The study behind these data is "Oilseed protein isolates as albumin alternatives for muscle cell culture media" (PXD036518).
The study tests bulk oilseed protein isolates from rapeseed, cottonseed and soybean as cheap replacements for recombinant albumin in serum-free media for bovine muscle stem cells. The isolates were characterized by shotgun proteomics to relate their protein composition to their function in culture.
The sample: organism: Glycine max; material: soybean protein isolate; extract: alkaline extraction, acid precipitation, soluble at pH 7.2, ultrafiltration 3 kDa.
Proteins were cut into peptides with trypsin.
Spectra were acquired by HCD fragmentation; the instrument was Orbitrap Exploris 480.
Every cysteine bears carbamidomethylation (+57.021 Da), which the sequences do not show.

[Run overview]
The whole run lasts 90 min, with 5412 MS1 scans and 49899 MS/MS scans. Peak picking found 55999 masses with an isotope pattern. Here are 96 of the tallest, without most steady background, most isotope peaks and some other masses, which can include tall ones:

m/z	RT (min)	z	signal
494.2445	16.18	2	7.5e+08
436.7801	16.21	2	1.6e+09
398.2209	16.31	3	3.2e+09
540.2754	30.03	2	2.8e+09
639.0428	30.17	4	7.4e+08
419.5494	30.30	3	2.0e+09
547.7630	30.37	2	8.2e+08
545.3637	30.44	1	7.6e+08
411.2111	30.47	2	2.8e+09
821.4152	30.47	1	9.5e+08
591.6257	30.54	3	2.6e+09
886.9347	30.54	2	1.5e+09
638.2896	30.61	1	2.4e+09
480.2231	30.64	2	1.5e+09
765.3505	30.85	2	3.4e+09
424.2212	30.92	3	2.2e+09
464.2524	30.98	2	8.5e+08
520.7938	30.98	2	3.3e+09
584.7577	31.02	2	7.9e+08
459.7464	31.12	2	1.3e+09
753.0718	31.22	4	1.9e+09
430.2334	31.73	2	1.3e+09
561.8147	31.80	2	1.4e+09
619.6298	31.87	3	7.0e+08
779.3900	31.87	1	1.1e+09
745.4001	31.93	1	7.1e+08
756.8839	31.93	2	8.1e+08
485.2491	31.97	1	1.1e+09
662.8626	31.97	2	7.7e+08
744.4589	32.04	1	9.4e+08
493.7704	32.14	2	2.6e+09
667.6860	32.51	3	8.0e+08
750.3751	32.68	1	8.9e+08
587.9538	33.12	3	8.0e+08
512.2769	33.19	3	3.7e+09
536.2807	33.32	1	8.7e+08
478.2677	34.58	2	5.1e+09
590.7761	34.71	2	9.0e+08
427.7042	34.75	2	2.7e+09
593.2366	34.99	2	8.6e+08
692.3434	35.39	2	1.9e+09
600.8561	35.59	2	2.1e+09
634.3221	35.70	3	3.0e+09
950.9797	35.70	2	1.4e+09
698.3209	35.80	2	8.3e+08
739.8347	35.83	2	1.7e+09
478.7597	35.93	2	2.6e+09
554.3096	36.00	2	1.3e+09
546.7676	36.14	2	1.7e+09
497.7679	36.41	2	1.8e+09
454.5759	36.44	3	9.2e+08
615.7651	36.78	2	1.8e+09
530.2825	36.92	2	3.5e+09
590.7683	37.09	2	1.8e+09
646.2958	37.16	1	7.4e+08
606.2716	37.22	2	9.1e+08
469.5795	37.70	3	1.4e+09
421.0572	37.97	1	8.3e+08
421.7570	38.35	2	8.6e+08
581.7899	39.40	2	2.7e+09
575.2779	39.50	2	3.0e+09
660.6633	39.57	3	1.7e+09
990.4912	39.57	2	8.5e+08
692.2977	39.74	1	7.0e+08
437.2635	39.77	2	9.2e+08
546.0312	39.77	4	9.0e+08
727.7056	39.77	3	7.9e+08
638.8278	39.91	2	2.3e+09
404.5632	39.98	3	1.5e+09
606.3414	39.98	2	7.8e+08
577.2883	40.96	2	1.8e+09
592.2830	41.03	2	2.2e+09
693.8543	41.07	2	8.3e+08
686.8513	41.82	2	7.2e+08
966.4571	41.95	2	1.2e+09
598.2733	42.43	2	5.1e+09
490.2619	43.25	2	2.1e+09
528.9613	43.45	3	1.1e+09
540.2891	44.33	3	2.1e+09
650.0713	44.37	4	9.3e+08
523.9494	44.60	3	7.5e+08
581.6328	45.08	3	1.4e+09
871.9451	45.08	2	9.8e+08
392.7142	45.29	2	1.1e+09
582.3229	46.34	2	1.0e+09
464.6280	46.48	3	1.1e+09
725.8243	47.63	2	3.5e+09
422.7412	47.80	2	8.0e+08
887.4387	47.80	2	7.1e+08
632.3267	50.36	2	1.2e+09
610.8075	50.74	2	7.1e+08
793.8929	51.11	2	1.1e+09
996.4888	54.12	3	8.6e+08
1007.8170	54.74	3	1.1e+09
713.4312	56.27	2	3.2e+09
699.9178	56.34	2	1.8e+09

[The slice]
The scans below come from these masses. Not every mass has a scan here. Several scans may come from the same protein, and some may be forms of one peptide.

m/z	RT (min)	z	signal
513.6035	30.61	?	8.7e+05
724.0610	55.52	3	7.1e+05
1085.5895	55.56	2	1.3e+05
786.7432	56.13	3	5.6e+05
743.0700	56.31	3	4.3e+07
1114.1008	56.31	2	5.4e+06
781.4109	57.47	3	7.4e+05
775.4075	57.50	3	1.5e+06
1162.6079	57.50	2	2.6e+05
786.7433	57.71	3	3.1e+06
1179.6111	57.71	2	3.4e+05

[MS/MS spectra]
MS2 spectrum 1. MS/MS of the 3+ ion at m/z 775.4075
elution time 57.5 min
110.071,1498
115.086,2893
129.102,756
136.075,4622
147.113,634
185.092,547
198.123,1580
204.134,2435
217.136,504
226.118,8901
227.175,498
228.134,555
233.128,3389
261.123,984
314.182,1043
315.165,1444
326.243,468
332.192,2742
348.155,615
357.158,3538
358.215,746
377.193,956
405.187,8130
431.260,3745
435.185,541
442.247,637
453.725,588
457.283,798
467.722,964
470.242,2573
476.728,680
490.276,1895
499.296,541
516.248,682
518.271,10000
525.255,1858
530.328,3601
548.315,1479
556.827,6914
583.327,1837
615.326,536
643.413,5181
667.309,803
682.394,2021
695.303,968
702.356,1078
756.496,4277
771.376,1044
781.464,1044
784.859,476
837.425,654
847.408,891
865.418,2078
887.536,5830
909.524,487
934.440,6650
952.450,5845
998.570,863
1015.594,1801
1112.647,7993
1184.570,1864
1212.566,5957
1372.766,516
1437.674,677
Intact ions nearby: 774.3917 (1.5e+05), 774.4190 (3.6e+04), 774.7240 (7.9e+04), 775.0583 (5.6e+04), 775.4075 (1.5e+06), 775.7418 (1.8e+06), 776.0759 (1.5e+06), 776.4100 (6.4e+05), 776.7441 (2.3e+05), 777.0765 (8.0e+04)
What each peak is: 110.071 [immonium H]; 129.102 [y1-H2O]; 136.075 [immonium Y]; 147.113 [y1]; 185.092 [PS internal]; 198.123 [PQ-CO internal]; 204.134 [y2]; 226.118 [PQ internal]; 227.175 [II internal]; 228.134 [VQ internal]; 233.128 [PY-CO internal]; 261.123 [PY internal]; 314.182 [y3-H2O]; 315.165 [y3-NH3]; 326.243 [IIV internal]; 332.192 [y3]; 348.155 [PSY internal]; 357.158 [PQM internal]; 358.215 [MII internal]; 377.193 [a4]; 405.187 [b4]; 431.260 [y4]; 435.185 [PSYS internal]; 457.283 [MIIV internal]; 467.722 [b9-H2O++]; 470.242 [PQMI internal]; 476.728 [b9++]; 490.276 [a5]; 516.248 [b10-H2O++]; 518.271 [b5]; 525.255 [b10++]; 530.328 [y5]; 548.315 [y10-NH3++]; 556.827 [y10++]; 583.327 [PQMII internal]; 615.326 [b6]; 643.413 [y6]; 682.394 [PQMIIV internal]; 695.303 [PSYSPY internal]; 702.356 [b7]; 756.496 [y7]; 784.859 [b14++]; 837.425 [a8]; 847.408 [b8-H2O]; 865.418 [b8]; 887.536 [y8]; 934.440 [b9-H2O]; 952.450 [b9]; 998.570 [y9-NH3]; 1015.594 [y9]; 1112.647 [y10]; 1184.570 [a11]; 1212.566 [b11]; 1372.766 [y12]; 1437.674 [b13]
Top candidate: N[-17.0265]GLHLPSYSPYPQMIIVVQGK (more likely than not, 70%)

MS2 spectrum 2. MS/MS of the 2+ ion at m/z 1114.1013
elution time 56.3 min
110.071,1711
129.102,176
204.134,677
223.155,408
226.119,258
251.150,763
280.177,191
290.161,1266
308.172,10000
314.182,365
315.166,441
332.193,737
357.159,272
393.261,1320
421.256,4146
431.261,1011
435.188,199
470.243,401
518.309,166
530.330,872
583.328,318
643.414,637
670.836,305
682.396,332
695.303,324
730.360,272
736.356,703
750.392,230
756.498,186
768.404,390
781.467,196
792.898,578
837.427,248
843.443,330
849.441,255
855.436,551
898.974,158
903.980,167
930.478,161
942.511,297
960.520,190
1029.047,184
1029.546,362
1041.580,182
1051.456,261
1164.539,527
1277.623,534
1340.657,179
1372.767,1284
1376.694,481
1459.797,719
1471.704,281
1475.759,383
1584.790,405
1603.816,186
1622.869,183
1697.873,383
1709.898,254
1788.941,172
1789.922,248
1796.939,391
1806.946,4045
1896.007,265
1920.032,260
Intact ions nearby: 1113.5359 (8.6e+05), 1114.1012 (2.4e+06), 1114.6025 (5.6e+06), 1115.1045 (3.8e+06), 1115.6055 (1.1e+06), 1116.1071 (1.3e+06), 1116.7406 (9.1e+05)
What each peak is: 110.071 [immonium H]; 129.102 [y1-H2O]; 204.134 [y2]; 223.155 [LH-CO internal]; 226.119 [PQ internal]; 251.150 [LH internal]; 280.177 [a3]; 290.161 [b3-H2O]; 308.172 [b3]; 314.182 [y3-H2O]; 315.166 [y3-NH3]; 332.193 [y3]; 357.159 [PQM internal]; 393.261 [a4]; 421.256 [b4]; 431.261 [y4]; 435.188 [PSYS internal]; 470.243 [PQMI internal]; 518.309 [b5]; 530.330 [y5]; 583.328 [PQMII internal]; 643.414 [y6]; 670.836 [b12++]; 682.396 [PQMIIV internal]; 695.303 [PSYSPY internal]; 730.360 [PYPQMI internal]; 736.356 [b13++]; 750.392 [b7-H2O]; 756.498 [y7]; 768.404 [b7]; 792.898 [b14++]; 837.427 [b8-H2O]; 849.441 [b15++]; 855.436 [b8]; 898.974 [b16++]; 903.980 [y16++]; 960.520 [y17++]; 1029.047 [y18++]; 1029.546 [y18++ isotope]; 1340.657 [b12]; 1372.767 [y12]; 1459.797 [y13]; 1471.704 [b13]; 1584.790 [b14]; 1622.869 [y14]; 1697.873 [b15]; 1709.898 [y15]; 1788.941 [y16-H2O]; 1789.922 [y16-NH3]; 1796.939 [b16]; 1806.946 [y16]; 1896.007 [b17]; 1920.032 [y17]
Top candidate: GLHLPSYSPYPQMIIVVQGK (almost certain, 99%)

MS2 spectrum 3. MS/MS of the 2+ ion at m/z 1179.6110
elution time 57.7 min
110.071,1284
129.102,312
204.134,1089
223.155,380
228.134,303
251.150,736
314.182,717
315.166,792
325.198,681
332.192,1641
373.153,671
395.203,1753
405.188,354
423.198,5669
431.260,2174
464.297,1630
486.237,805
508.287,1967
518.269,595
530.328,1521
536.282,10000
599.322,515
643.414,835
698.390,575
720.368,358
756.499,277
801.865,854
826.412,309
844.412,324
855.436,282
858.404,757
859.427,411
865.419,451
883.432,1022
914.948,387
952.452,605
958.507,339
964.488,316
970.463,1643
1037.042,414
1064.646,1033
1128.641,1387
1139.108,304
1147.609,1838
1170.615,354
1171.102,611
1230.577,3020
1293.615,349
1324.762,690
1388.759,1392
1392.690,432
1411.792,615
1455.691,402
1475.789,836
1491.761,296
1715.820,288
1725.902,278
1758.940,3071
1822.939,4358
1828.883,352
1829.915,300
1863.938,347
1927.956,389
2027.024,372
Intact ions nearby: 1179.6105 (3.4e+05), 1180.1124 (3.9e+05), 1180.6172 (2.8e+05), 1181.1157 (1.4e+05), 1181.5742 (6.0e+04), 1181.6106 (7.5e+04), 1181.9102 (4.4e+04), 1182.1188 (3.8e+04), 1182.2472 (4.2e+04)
Relative to scan 2, this peptide measures about 131.02 Da heavier. The peaks in common include that scan's y2, y3, y4, y5, y6 and y7. Moved by the same mass, divided by the ion's charge: that scan's b13++ to 801.865 (b14++ here), b14 to 1715.820 (b15 here), b14++ to 858.404 (b15++ here), b15 to 1828.883 (b16 here), b15++ to 914.948 (b16++ here).
What each peak is: 110.071 [immonium H]; 129.102 [y1-H2O]; 204.134 [y2]; 223.155 [LH-CO internal]; 228.134 [VQ internal]; 251.150 [LH internal]; 314.182 [y3-H2O]; 315.166 [y3-NH3]; 332.192 [y3]; 373.153 [PQM[+15.9949] internal]; 395.203 [a4]; 405.188 [b4-H2O]; 423.198 [b4]; 431.260 [y4]; 486.237 [PYPQ internal]; 508.287 [a5]; 518.269 [b5-H2O]; 530.328 [y5]; 536.282 [b5]; 599.322 [PQM[+15.9949]II internal]; 643.414 [y6]; 698.390 [PQM[+15.9949]IIV internal]; 720.368 [b7]; 756.499 [y7]; 801.865 [b14++]; 855.436 [a8]; 858.404 [b15++]; 865.419 [b8-H2O]; 883.432 [b8]; 914.948 [b16++]; 952.452 [b9-H2O]; 964.488 [b17++]; 970.463 [b9]; 1037.042 [y18++]; 1064.646 [y10-CH4SO]; 1128.641 [y10]; 1147.609 [precursor-CH4SO++]; 1170.615 [precursor-H2O++]; 1171.102 [precursor-NH3++]; 1230.577 [b11]; 1324.762 [y12-CH4SO]; 1388.759 [y12]; 1411.792 [y13-CH4SO]; 1455.691 [b13]; 1475.789 [y13]; 1715.820 [b15]; 1758.940 [y16-CH4SO]; 1822.939 [y16]; 1828.883 [b16]; 1927.956 [b17]; 2027.024 [b18]
Top candidate: N[+0.9840]GLHLPSYSPYPQM[+15.9949]IIVVQGK (almost certain, 98%)

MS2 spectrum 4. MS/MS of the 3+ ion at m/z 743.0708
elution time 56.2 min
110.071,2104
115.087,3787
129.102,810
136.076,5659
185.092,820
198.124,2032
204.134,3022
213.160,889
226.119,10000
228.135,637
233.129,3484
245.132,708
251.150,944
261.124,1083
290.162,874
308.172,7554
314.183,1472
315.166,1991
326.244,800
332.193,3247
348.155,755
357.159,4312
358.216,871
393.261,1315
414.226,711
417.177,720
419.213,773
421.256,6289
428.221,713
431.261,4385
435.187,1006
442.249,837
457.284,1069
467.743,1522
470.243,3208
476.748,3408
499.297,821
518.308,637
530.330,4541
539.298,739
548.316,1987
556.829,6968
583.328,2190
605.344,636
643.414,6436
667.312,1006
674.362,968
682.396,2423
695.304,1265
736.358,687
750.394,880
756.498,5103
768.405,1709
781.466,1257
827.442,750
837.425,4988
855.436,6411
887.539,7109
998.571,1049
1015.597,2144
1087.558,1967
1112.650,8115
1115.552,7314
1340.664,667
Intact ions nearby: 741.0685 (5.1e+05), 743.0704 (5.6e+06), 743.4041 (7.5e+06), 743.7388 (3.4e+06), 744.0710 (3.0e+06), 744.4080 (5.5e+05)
Same neutral mass as scan 2, in a different charge state and at about the same time. The peaks in common include that scan's b12, b13++, y2, y3, y4, y5, y6 and y7.
What each peak is: 110.071 [immonium H]; 129.102 [y1-H2O]; 136.076 [immonium Y]; 185.092 [PS internal]; 198.124 [PQ-CO internal]; 204.134 [y2]; 213.160 [IV internal]; 226.119 [PQ internal]; 228.135 [VQ internal]; 233.129 [PY-CO internal]; 245.132 [MI internal]; 251.150 [LH internal]; 261.124 [PY internal]; 290.162 [b3-H2O]; 308.172 [b3]; 314.183 [y3-H2O]; 315.166 [y3-NH3]; 326.244 [IIV internal]; 332.193 [y3]; 348.155 [PSY internal]; 357.159 [PQM internal]; 358.216 [MII internal]; 393.261 [a4]; 419.213 [b8-H2O++]; 421.256 [b4]; 428.221 [b8++]; 431.261 [y4]; 435.187 [PSYS internal]; 457.284 [MIIV internal]; 467.743 [b9-H2O++]; 470.243 [PQMI internal]; 476.748 [b9++]; 518.308 [b5]; 530.330 [y5]; 548.316 [y10-NH3++]; 556.829 [y10++]; 583.328 [PQMII internal]; 605.344 [b6]; 643.414 [y6]; 682.396 [PQMIIV internal]; 695.304 [PSYSPY internal]; 736.358 [b13++]; 750.394 [b7-H2O]; 756.498 [y7]; 768.405 [b7]; 827.442 [a8]; 837.425 [b8-H2O]; 855.436 [b8]; 887.539 [y8]; 998.571 [y9-NH3]; 1015.597 [y9]; 1087.558 [a10]; 1112.650 [y10]; 1115.552 [b10]; 1340.664 [b12]
Top candidate: GLHLPSYSPYPQMIIVVQGK (almost certain, 99%)

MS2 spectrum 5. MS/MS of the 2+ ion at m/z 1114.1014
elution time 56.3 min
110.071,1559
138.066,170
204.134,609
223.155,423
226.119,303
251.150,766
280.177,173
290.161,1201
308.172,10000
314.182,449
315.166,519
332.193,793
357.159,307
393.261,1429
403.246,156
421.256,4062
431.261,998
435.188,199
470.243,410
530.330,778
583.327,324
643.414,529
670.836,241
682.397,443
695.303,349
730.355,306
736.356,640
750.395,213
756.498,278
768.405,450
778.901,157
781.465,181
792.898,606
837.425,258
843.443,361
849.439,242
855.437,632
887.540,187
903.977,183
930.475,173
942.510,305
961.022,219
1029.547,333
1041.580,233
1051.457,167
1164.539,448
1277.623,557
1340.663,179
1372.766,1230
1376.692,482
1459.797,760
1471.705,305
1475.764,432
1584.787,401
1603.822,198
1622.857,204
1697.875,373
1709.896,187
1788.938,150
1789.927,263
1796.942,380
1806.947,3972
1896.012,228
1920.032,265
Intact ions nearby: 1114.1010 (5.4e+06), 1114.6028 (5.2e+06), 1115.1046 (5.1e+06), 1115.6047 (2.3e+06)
Same precursor as scan 2 and at about the same time. Shared peaks include that scan's y7, y12, y13, y14, y15, y16, y16++ and y17.
What each peak is: 110.071 [immonium H]; 204.134 [y2]; 223.155 [LH-CO internal]; 226.119 [PQ internal]; 251.150 [LH internal]; 280.177 [a3]; 290.161 [b3-H2O]; 308.172 [b3]; 314.182 [y3-H2O]; 315.166 [y3-NH3]; 332.193 [y3]; 357.159 [PQM internal]; 393.261 [a4]; 403.246 [b4-H2O]; 421.256 [b4]; 431.261 [y4]; 435.188 [PSYS internal]; 470.243 [PQMI internal]; 530.330 [y5]; 583.327 [PQMII internal]; 643.414 [y6]; 670.836 [b12++]; 682.397 [PQMIIV internal]; 695.303 [PSYSPY internal]; 730.355 [PYPQMI internal]; 736.356 [b13++]; 750.395 [b7-H2O]; 756.498 [y7]; 768.405 [b7]; 792.898 [b14++]; 837.425 [b8-H2O]; 849.439 [b15++]; 855.437 [b8]; 887.540 [y8]; 903.977 [y16++]; 1340.663 [b12]; 1372.766 [y12]; 1459.797 [y13]; 1471.705 [b13]; 1584.787 [b14]; 1622.857 [y14]; 1697.875 [b15]; 1709.896 [y15]; 1788.938 [y16-H2O]; 1789.927 [y16-NH3]; 1796.942 [b16]; 1806.947 [y16]; 1896.012 [b17]; 1920.032 [y17]
Top candidate: GLHLPSYSPYPQMIIVVQGK (almost certain, 99%)

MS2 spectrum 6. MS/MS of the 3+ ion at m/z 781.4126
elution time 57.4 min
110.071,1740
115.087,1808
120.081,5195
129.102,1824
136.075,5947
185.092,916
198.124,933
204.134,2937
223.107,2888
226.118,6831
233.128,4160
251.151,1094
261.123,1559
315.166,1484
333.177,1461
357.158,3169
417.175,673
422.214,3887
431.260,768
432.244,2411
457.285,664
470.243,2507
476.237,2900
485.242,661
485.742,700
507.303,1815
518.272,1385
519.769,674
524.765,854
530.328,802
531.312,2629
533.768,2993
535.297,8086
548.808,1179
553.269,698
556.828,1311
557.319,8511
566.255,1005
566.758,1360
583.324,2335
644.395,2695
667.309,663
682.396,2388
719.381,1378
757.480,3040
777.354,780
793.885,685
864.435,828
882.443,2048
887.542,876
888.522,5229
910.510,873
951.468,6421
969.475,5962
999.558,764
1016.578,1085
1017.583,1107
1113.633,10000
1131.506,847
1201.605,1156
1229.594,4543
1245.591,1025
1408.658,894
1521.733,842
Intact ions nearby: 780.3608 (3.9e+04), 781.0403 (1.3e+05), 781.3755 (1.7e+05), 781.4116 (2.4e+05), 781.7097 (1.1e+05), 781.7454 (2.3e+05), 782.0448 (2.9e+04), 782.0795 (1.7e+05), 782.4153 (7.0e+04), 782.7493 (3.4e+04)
What each peak is: 110.071 [immonium H]; 129.102 [y1-H2O]; 136.075 [immonium Y]; 185.092 [PS internal]; 198.124 [PQ-CO internal]; 204.134 [y2]; 226.118 [PQ internal]; 233.128 [PY-CO internal]; 251.151 [LH internal]; 261.123 [PY internal]; 315.166 [y3-H2O]; 333.177 [y3]; 357.158 [PQM internal]; 422.214 [b4]; 432.244 [y4]; 457.285 [MIIV internal]; 470.243 [PQMI internal]; 476.237 [b9-H2O++]; 485.242 [b9++]; 485.742 [b9++ isotope]; 507.303 [a5]; 518.272 [b5-NH3]; 524.765 [b10-H2O++]; 531.312 [y5]; 533.768 [b10++]; 535.297 [b5]; 548.808 [y10-NH3++]; 557.319 [y10++]; 583.324 [PQMII internal]; 644.395 [y6]; 682.396 [PQMIIV internal]; 719.381 [b7]; 757.480 [y7]; 864.435 [b8-H2O]; 882.443 [b8]; 888.522 [y8]; 951.468 [b9-H2O]; 969.475 [b9]; 999.558 [y9-NH3]; 1016.578 [y9]; 1017.583 [y9 isotope]; 1113.633 [y10]; 1201.605 [a11]; 1229.594 [b11]
Top candidate: NGLHLPSYSPYPQMIIVVQ[+0.9840]GK (almost certain, 99%)

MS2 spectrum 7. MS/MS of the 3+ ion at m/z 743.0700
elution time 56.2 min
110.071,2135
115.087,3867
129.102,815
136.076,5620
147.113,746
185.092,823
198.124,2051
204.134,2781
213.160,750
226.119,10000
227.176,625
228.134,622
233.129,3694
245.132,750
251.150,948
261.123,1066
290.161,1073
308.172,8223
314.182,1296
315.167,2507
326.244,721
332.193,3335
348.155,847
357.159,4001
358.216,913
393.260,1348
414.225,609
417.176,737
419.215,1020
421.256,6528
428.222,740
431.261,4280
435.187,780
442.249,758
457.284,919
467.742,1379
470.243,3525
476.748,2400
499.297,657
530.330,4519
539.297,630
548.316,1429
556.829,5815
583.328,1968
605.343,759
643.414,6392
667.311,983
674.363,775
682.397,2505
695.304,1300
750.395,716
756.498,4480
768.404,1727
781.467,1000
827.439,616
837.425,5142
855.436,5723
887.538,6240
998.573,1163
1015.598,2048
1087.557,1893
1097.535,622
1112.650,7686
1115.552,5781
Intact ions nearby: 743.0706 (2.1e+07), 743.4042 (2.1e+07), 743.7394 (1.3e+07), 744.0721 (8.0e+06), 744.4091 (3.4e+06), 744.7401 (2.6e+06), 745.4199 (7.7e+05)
The same neutral mass as scan 5, in a different charge state and at about the same time. Shared peaks include scan 5's b8, y2, y3, y4, y5, y6, y7 and y8.
What each peak is: 110.071 [immonium H]; 129.102 [y1-H2O]; 136.076 [immonium Y]; 147.113 [y1]; 185.092 [PS internal]; 198.124 [PQ-CO internal]; 204.134 [y2]; 213.160 [IV internal]; 226.119 [PQ internal]; 227.176 [II internal]; 228.134 [VQ internal]; 233.129 [PY-CO internal]; 245.132 [MI internal]; 251.150 [LH internal]; 261.123 [PY internal]; 290.161 [b3-H2O]; 308.172 [b3]; 314.182 [y3-H2O]; 315.167 [y3-NH3]; 326.244 [IIV internal]; 332.193 [y3]; 348.155 [PSY internal]; 357.159 [PQM internal]; 358.216 [MII internal]; 393.260 [a4]; 419.215 [b8-H2O++]; 421.256 [b4]; 428.222 [b8++]; 431.261 [y4]; 435.187 [PSYS internal]; 457.284 [MIIV internal]; 467.742 [b9-H2O++]; 470.243 [PQMI internal]; 476.748 [b9++]; 530.330 [y5]; 548.316 [y10-NH3++]; 556.829 [y10++]; 583.328 [PQMII internal]; 605.343 [b6]; 643.414 [y6]; 682.397 [PQMIIV internal]; 695.304 [PSYSPY internal]; 750.395 [b7-H2O]; 756.498 [y7]; 768.404 [b7]; 827.439 [a8]; 837.425 [b8-H2O]; 855.436 [b8]; 887.538 [y8]; 998.573 [y9-NH3]; 1015.598 [y9]; 1087.557 [a10]; 1097.535 [b10-H2O]; 1112.650 [y10]; 1115.552 [b10]
Top candidate: GLHLPSYSPYPQMIIVVQGK (almost certain, 99%)

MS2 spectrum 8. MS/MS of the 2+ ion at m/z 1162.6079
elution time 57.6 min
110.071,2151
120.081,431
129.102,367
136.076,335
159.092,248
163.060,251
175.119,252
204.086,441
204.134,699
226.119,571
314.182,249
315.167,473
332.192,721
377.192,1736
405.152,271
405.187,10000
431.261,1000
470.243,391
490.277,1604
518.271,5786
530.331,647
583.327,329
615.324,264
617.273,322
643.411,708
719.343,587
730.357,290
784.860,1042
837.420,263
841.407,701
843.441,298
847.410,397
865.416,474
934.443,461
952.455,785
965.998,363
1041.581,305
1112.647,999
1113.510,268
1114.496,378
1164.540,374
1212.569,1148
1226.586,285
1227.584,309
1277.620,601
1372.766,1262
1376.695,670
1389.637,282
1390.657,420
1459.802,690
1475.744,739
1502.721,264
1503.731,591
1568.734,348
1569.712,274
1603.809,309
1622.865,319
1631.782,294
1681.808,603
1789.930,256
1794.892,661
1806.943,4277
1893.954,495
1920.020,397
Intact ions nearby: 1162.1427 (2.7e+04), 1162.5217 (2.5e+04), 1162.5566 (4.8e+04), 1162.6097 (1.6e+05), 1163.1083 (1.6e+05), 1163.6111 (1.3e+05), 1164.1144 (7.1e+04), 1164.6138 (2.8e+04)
Relative to scan 4, the neutral mass is about 97.01 Da heavier. The peaks in common include scan 4's y2, y3, y4, y5, y6 and y10. Shifted by that mass: that scan's b3 to 405.187 (b4 here), b4 to 518.271 (b5 here), b5 to 615.324 (b6 here), b7 to 865.416 (b8 here), b8 to 952.455 (b9 here).
What each peak is: 110.071 [immonium H]; 129.102 [y1-H2O]; 136.076 [immonium Y]; 204.134 [y2]; 226.119 [PQ internal]; 314.182 [y3-H2O]; 315.167 [y3-NH3]; 332.192 [y3]; 377.192 [a4]; 405.187 [b4]; 431.261 [y4]; 470.243 [PQMI internal]; 490.277 [a5]; 518.271 [b5]; 530.331 [y5]; 583.327 [PQMII internal]; 615.324 [b6]; 617.273 [PYPQM internal]; 643.411 [y6]; 719.343 [b13++]; 730.357 [PYPQMI internal]; 784.860 [b14++]; 837.420 [a8]; 841.407 [b15++]; 847.410 [b8-H2O]; 865.416 [b8]; 934.443 [b9-H2O]; 952.455 [b9]; 1112.647 [y10]; 1212.569 [b11]; 1372.766 [y12]; 1459.802 [y13]; 1568.734 [b14]; 1622.865 [y14]; 1681.808 [b15]; 1789.930 [y16-NH3]; 1794.892 [b16]; 1806.943 [y16]; 1893.954 [b17]; 1920.020 [y17]
Top candidate: N[-17.0265]GLHLPSYSPYPQMIIVVQGK (more likely than not, 70%)

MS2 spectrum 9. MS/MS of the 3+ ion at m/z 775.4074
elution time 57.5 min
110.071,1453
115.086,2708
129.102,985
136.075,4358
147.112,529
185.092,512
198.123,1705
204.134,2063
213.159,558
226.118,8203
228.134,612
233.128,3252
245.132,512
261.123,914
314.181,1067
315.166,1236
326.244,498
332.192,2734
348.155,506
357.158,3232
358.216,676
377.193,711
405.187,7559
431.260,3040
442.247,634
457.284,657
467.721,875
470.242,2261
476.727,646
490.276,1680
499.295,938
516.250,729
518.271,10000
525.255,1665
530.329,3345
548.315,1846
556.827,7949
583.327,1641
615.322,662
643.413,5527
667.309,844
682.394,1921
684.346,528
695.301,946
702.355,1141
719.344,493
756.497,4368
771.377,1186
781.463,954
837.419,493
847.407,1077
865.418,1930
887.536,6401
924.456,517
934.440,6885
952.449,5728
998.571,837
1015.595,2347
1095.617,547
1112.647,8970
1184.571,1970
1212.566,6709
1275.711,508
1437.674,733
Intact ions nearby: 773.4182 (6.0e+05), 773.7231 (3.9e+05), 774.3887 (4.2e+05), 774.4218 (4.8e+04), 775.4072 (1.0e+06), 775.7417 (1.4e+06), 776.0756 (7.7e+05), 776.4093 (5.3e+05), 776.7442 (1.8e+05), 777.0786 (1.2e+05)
Relative to scan 4, this peptide measures about 97.01 Da heavier. Shared peaks include that scan's y4, y5, y6, y7, y8, y9, y10 and y10++. Moved by the same mass: that scan's b3 to 405.187 (b4 here), b4 to 518.271 (b5 here), b5 to 615.322 (b6 here), b6 to 702.355 (b7 here), b7 to 865.418 (b8 here).
What each peak is: 110.071 [immonium H]; 129.102 [y1-H2O]; 136.075 [immonium Y]; 147.112 [y1]; 185.092 [PS internal]; 198.123 [PQ-CO internal]; 204.134 [y2]; 213.159 [IV internal]; 226.118 [PQ internal]; 228.134 [VQ internal]; 233.128 [PY-CO internal]; 245.132 [MI internal]; 261.123 [PY internal]; 314.181 [y3-H2O]; 315.166 [y3-NH3]; 326.244 [IIV internal]; 332.192 [y3]; 348.155 [PSY internal]; 357.158 [PQM internal]; 358.216 [MII internal]; 377.193 [a4]; 405.187 [b4]; 431.260 [y4]; 457.284 [MIIV internal]; 467.721 [b9-H2O++]; 470.242 [PQMI internal]; 476.727 [b9++]; 490.276 [a5]; 516.250 [b10-H2O++]; 518.271 [b5]; 525.255 [b10++]; 530.329 [y5]; 548.315 [y10-NH3++]; 556.827 [y10++]; 583.327 [PQMII internal]; 615.322 [b6]; 643.413 [y6]; 682.394 [PQMIIV internal]; 684.346 [b7-H2O]; 695.301 [PSYSPY internal]; 702.355 [b7]; 719.344 [b13++]; 756.497 [y7]; 837.419 [a8]; 847.407 [b8-H2O]; 865.418 [b8]; 887.536 [y8]; 924.456 [a9]; 934.440 [b9-H2O]; 952.449 [b9]; 998.571 [y9-NH3]; 1015.595 [y9]; 1095.617 [y10-NH3]; 1112.647 [y10]; 1184.571 [a11]; 1212.566 [b11]; 1275.711 [y11]; 1437.674 [b13]
Top candidate: N[-17.0265]GLHLPSYSPYPQMIIVVQGK (more likely than not, 70%)

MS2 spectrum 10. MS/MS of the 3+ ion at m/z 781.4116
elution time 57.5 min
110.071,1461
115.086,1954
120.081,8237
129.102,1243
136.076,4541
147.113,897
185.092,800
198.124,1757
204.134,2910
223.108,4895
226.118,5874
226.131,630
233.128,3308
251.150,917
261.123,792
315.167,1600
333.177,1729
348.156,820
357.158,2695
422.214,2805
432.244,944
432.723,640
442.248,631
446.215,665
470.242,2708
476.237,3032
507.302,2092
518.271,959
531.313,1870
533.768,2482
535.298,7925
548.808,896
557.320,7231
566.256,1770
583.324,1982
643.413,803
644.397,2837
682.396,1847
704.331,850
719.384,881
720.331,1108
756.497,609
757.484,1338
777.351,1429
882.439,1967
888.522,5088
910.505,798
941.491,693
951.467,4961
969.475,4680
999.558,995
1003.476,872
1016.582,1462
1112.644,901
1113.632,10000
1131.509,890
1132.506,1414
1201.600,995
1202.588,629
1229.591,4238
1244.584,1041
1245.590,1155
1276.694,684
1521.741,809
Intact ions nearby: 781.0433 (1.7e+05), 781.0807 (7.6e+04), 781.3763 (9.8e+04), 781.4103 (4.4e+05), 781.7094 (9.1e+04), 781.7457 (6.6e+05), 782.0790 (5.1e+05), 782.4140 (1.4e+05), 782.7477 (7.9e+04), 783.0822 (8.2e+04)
Same precursor as scan 6 and at about the same time. Recurring here: that scan's y4, y5, y6, y7, y8, y9, y10 and y10++.
What each peak is: 110.071 [immonium H]; 129.102 [y1-H2O]; 136.076 [immonium Y]; 147.113 [y1]; 185.092 [PS internal]; 198.124 [PQ-CO internal]; 204.134 [y2]; 226.118 [PQ internal]; 233.128 [PY-CO internal]; 251.150 [LH internal]; 261.123 [PY internal]; 315.167 [y3-H2O]; 333.177 [y3]; 348.156 [PSY internal]; 357.158 [PQM internal]; 422.214 [b4]; 432.244 [y4]; 432.723 [b8-H2O++]; 470.242 [PQMI internal]; 476.237 [b9-H2O++]; 507.302 [a5]; 518.271 [b5-NH3]; 531.313 [y5]; 533.768 [b10++]; 535.298 [b5]; 548.808 [y10-NH3++]; 557.320 [y10++]; 583.324 [PQMII internal]; 644.397 [y6]; 682.396 [PQMIIV internal]; 719.384 [b7]; 757.484 [y7]; 882.439 [b8]; 888.522 [y8]; 951.467 [b9-H2O]; 969.475 [b9]; 999.558 [y9-NH3]; 1016.582 [y9]; 1113.632 [y10]; 1201.600 [a11]; 1229.591 [b11]; 1276.694 [y11]
Top candidate: NGLHLPSYSPYPQMIIVVQ[+0.9840]GK (almost certain, 99%)

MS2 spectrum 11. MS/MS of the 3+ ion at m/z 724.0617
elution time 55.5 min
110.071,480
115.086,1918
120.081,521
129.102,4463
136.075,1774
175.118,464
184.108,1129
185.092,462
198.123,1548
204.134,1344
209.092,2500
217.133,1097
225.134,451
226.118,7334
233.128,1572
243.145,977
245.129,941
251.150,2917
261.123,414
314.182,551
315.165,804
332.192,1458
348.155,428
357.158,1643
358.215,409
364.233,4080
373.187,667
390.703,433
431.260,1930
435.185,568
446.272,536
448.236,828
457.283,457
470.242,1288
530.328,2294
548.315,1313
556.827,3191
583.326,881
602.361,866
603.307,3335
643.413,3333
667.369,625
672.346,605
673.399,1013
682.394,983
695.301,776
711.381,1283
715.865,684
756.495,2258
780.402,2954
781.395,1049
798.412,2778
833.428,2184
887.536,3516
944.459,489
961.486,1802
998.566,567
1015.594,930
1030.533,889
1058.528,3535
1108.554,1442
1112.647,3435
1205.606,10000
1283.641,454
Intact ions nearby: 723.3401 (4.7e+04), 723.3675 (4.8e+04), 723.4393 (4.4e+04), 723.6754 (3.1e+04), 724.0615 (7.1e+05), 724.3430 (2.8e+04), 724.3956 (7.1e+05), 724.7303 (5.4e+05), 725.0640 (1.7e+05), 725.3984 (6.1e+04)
Compared with scan 2, this peptide measures about 57.02 Da lighter. The peaks in common include scan 2's y2, y3, y4, y5, y6 and y7. Shifted by that mass: scan 2's b3 to 251.150 (b2 here), b4 to 364.233 (b3 here), b7 to 711.381 (b6 here), b8 to 798.412 (b7 here), b12 to 1283.641 (b11 here).
What each peak is: 110.071 [immonium H]; 129.102 [y1-H2O]; 136.075 [immonium Y]; 185.092 [PS internal]; 198.123 [PQ-CO internal]; 204.134 [y2]; 226.118 [PQ internal]; 233.128 [PY-CO internal]; 245.129 [MI internal]; 251.150 [b2]; 261.123 [PY internal]; 314.182 [y3-H2O]; 315.165 [y3-NH3]; 332.192 [y3]; 348.155 [PSY internal]; 357.158 [PQM internal]; 358.215 [MII internal]; 364.233 [b3]; 373.187 [QMI internal]; 390.703 [b7-H2O++]; 431.260 [y4]; 435.185 [PSYS internal]; 448.236 [b8++]; 457.283 [MIIV internal]; 470.242 [PQMI internal]; 530.328 [y5]; 548.315 [b5]; 556.827 [y10++]; 583.326 [PQMII internal]; 643.413 [y6]; 682.394 [PQMIIV internal]; 695.301 [PSYSPY internal]; 711.381 [b6]; 756.495 [y7]; 780.402 [b7-H2O]; 798.412 [b7]; 887.536 [y8]; 998.566 [y9-NH3]; 1015.594 [y9]; 1030.533 [a9]; 1058.528 [b9]; 1112.647 [y10]; 1283.641 [b11]
Top candidate: LHLPSYSPYPQMIIVVQGK (almost certain, 99%)

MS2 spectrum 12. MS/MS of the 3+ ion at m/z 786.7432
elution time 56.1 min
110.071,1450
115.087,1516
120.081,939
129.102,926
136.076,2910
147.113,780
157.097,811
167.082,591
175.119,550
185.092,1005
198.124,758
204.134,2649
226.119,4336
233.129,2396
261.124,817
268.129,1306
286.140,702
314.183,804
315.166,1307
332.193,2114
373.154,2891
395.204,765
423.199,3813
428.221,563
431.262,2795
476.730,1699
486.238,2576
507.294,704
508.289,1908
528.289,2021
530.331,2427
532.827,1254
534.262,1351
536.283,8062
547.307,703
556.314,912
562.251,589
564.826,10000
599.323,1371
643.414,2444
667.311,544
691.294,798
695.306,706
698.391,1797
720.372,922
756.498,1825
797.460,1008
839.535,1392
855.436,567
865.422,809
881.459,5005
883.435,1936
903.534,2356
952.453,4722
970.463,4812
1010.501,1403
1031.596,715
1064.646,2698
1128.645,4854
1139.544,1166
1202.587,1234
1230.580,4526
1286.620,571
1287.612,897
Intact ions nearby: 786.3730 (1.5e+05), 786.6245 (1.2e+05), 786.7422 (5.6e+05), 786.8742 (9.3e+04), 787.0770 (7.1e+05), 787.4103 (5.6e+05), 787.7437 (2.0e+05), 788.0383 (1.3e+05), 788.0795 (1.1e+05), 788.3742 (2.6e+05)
Same neutral mass as scan 3, in a different charge state, but 2 min earlier. The peaks in common include scan 3's b11, y2, y3, y4, y5, y6, y7 and y10.
What each peak is: 110.071 [immonium H]; 129.102 [y1-H2O]; 136.076 [immonium Y]; 147.113 [y1]; 157.097 [PS-CO internal]; 167.082 [PS-H2O internal]; 185.092 [PS internal]; 198.124 [PQ-CO internal]; 204.134 [y2]; 226.119 [PQ internal]; 233.129 [PY-CO internal]; 261.124 [PY internal]; 268.129 [b3-H2O]; 286.140 [b3]; 314.183 [y3-H2O]; 315.166 [y3-NH3]; 332.193 [y3]; 373.154 [PQM[+15.9949] internal]; 395.204 [a4]; 423.199 [b4]; 431.262 [y4]; 476.730 [b9-H2O++]; 486.238 [PYPQ internal]; 508.289 [a5]; 530.331 [y5]; 532.827 [y10-CH4SO++]; 534.262 [b10++]; 536.283 [b5]; 556.314 [y10-NH3++]; 564.826 [y10++]; 599.323 [PQM[+15.9949]II internal]; 643.414 [y6]; 695.306 [PSYSPY internal]; 698.391 [PQM[+15.9949]IIV internal]; 720.372 [b7]; 756.498 [y7]; 839.535 [y8-CH4SO]; 855.436 [a8]; 865.422 [b8-H2O]; 883.435 [b8]; 903.534 [y8]; 952.453 [b9-H2O]; 970.463 [b9]; 1031.596 [y9]; 1064.646 [y10-CH4SO]; 1128.645 [y10]; 1202.587 [a11]; 1230.580 [b11]
Top candidate: N[+0.9840]GLHLPSYSPYPQM[+15.9949]IIVVQGK (almost certain, 98%)

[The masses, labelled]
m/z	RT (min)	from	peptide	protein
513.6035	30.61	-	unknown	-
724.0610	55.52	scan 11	LHLPSYSPYPQMIIVVQGK	a variant or close relative of GY5
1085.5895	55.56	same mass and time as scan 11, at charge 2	LHLPSYSPYPQMIIVVQGK	a variant or close relative of GY5
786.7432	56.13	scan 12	N[+0.9840]GLHLPSYSPYPQM[+15.9949]IIVVQGK	a variant or close relative of GY5
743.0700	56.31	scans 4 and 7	GLHLPSYSPYPQMIIVVQGK	a variant or close relative of GY5
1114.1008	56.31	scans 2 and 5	GLHLPSYSPYPQMIIVVQGK	a variant or close relative of GY5
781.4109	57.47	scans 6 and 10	NGLHLPSYSPYPQMIIVVQ[+0.9840]GK	a variant or close relative of GY5
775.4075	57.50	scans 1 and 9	N[-17.0265]GLHLPSYSPYPQMIIVVQGK (uncertain)	a variant or close relative of GY5, if the peptide is right
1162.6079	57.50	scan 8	N[-17.0265]GLHLPSYSPYPQMIIVVQGK (uncertain)	a variant or close relative of GY5, if the peptide is right
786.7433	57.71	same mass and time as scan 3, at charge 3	N[+0.9840]GLHLPSYSPYPQM[+15.9949]IIVVQGK	a variant or close relative of GY5
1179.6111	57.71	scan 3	N[+0.9840]GLHLPSYSPYPQM[+15.9949]IIVVQGK	a variant or close relative of GY5

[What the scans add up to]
- Scans 2, 3, 4, 5, 6, 7, 10, 11 and 12: 3 peptides of Glycinin G5 (GY5, P04347) or of its close relatives. Scans 1, 8 and 9 may belong here too.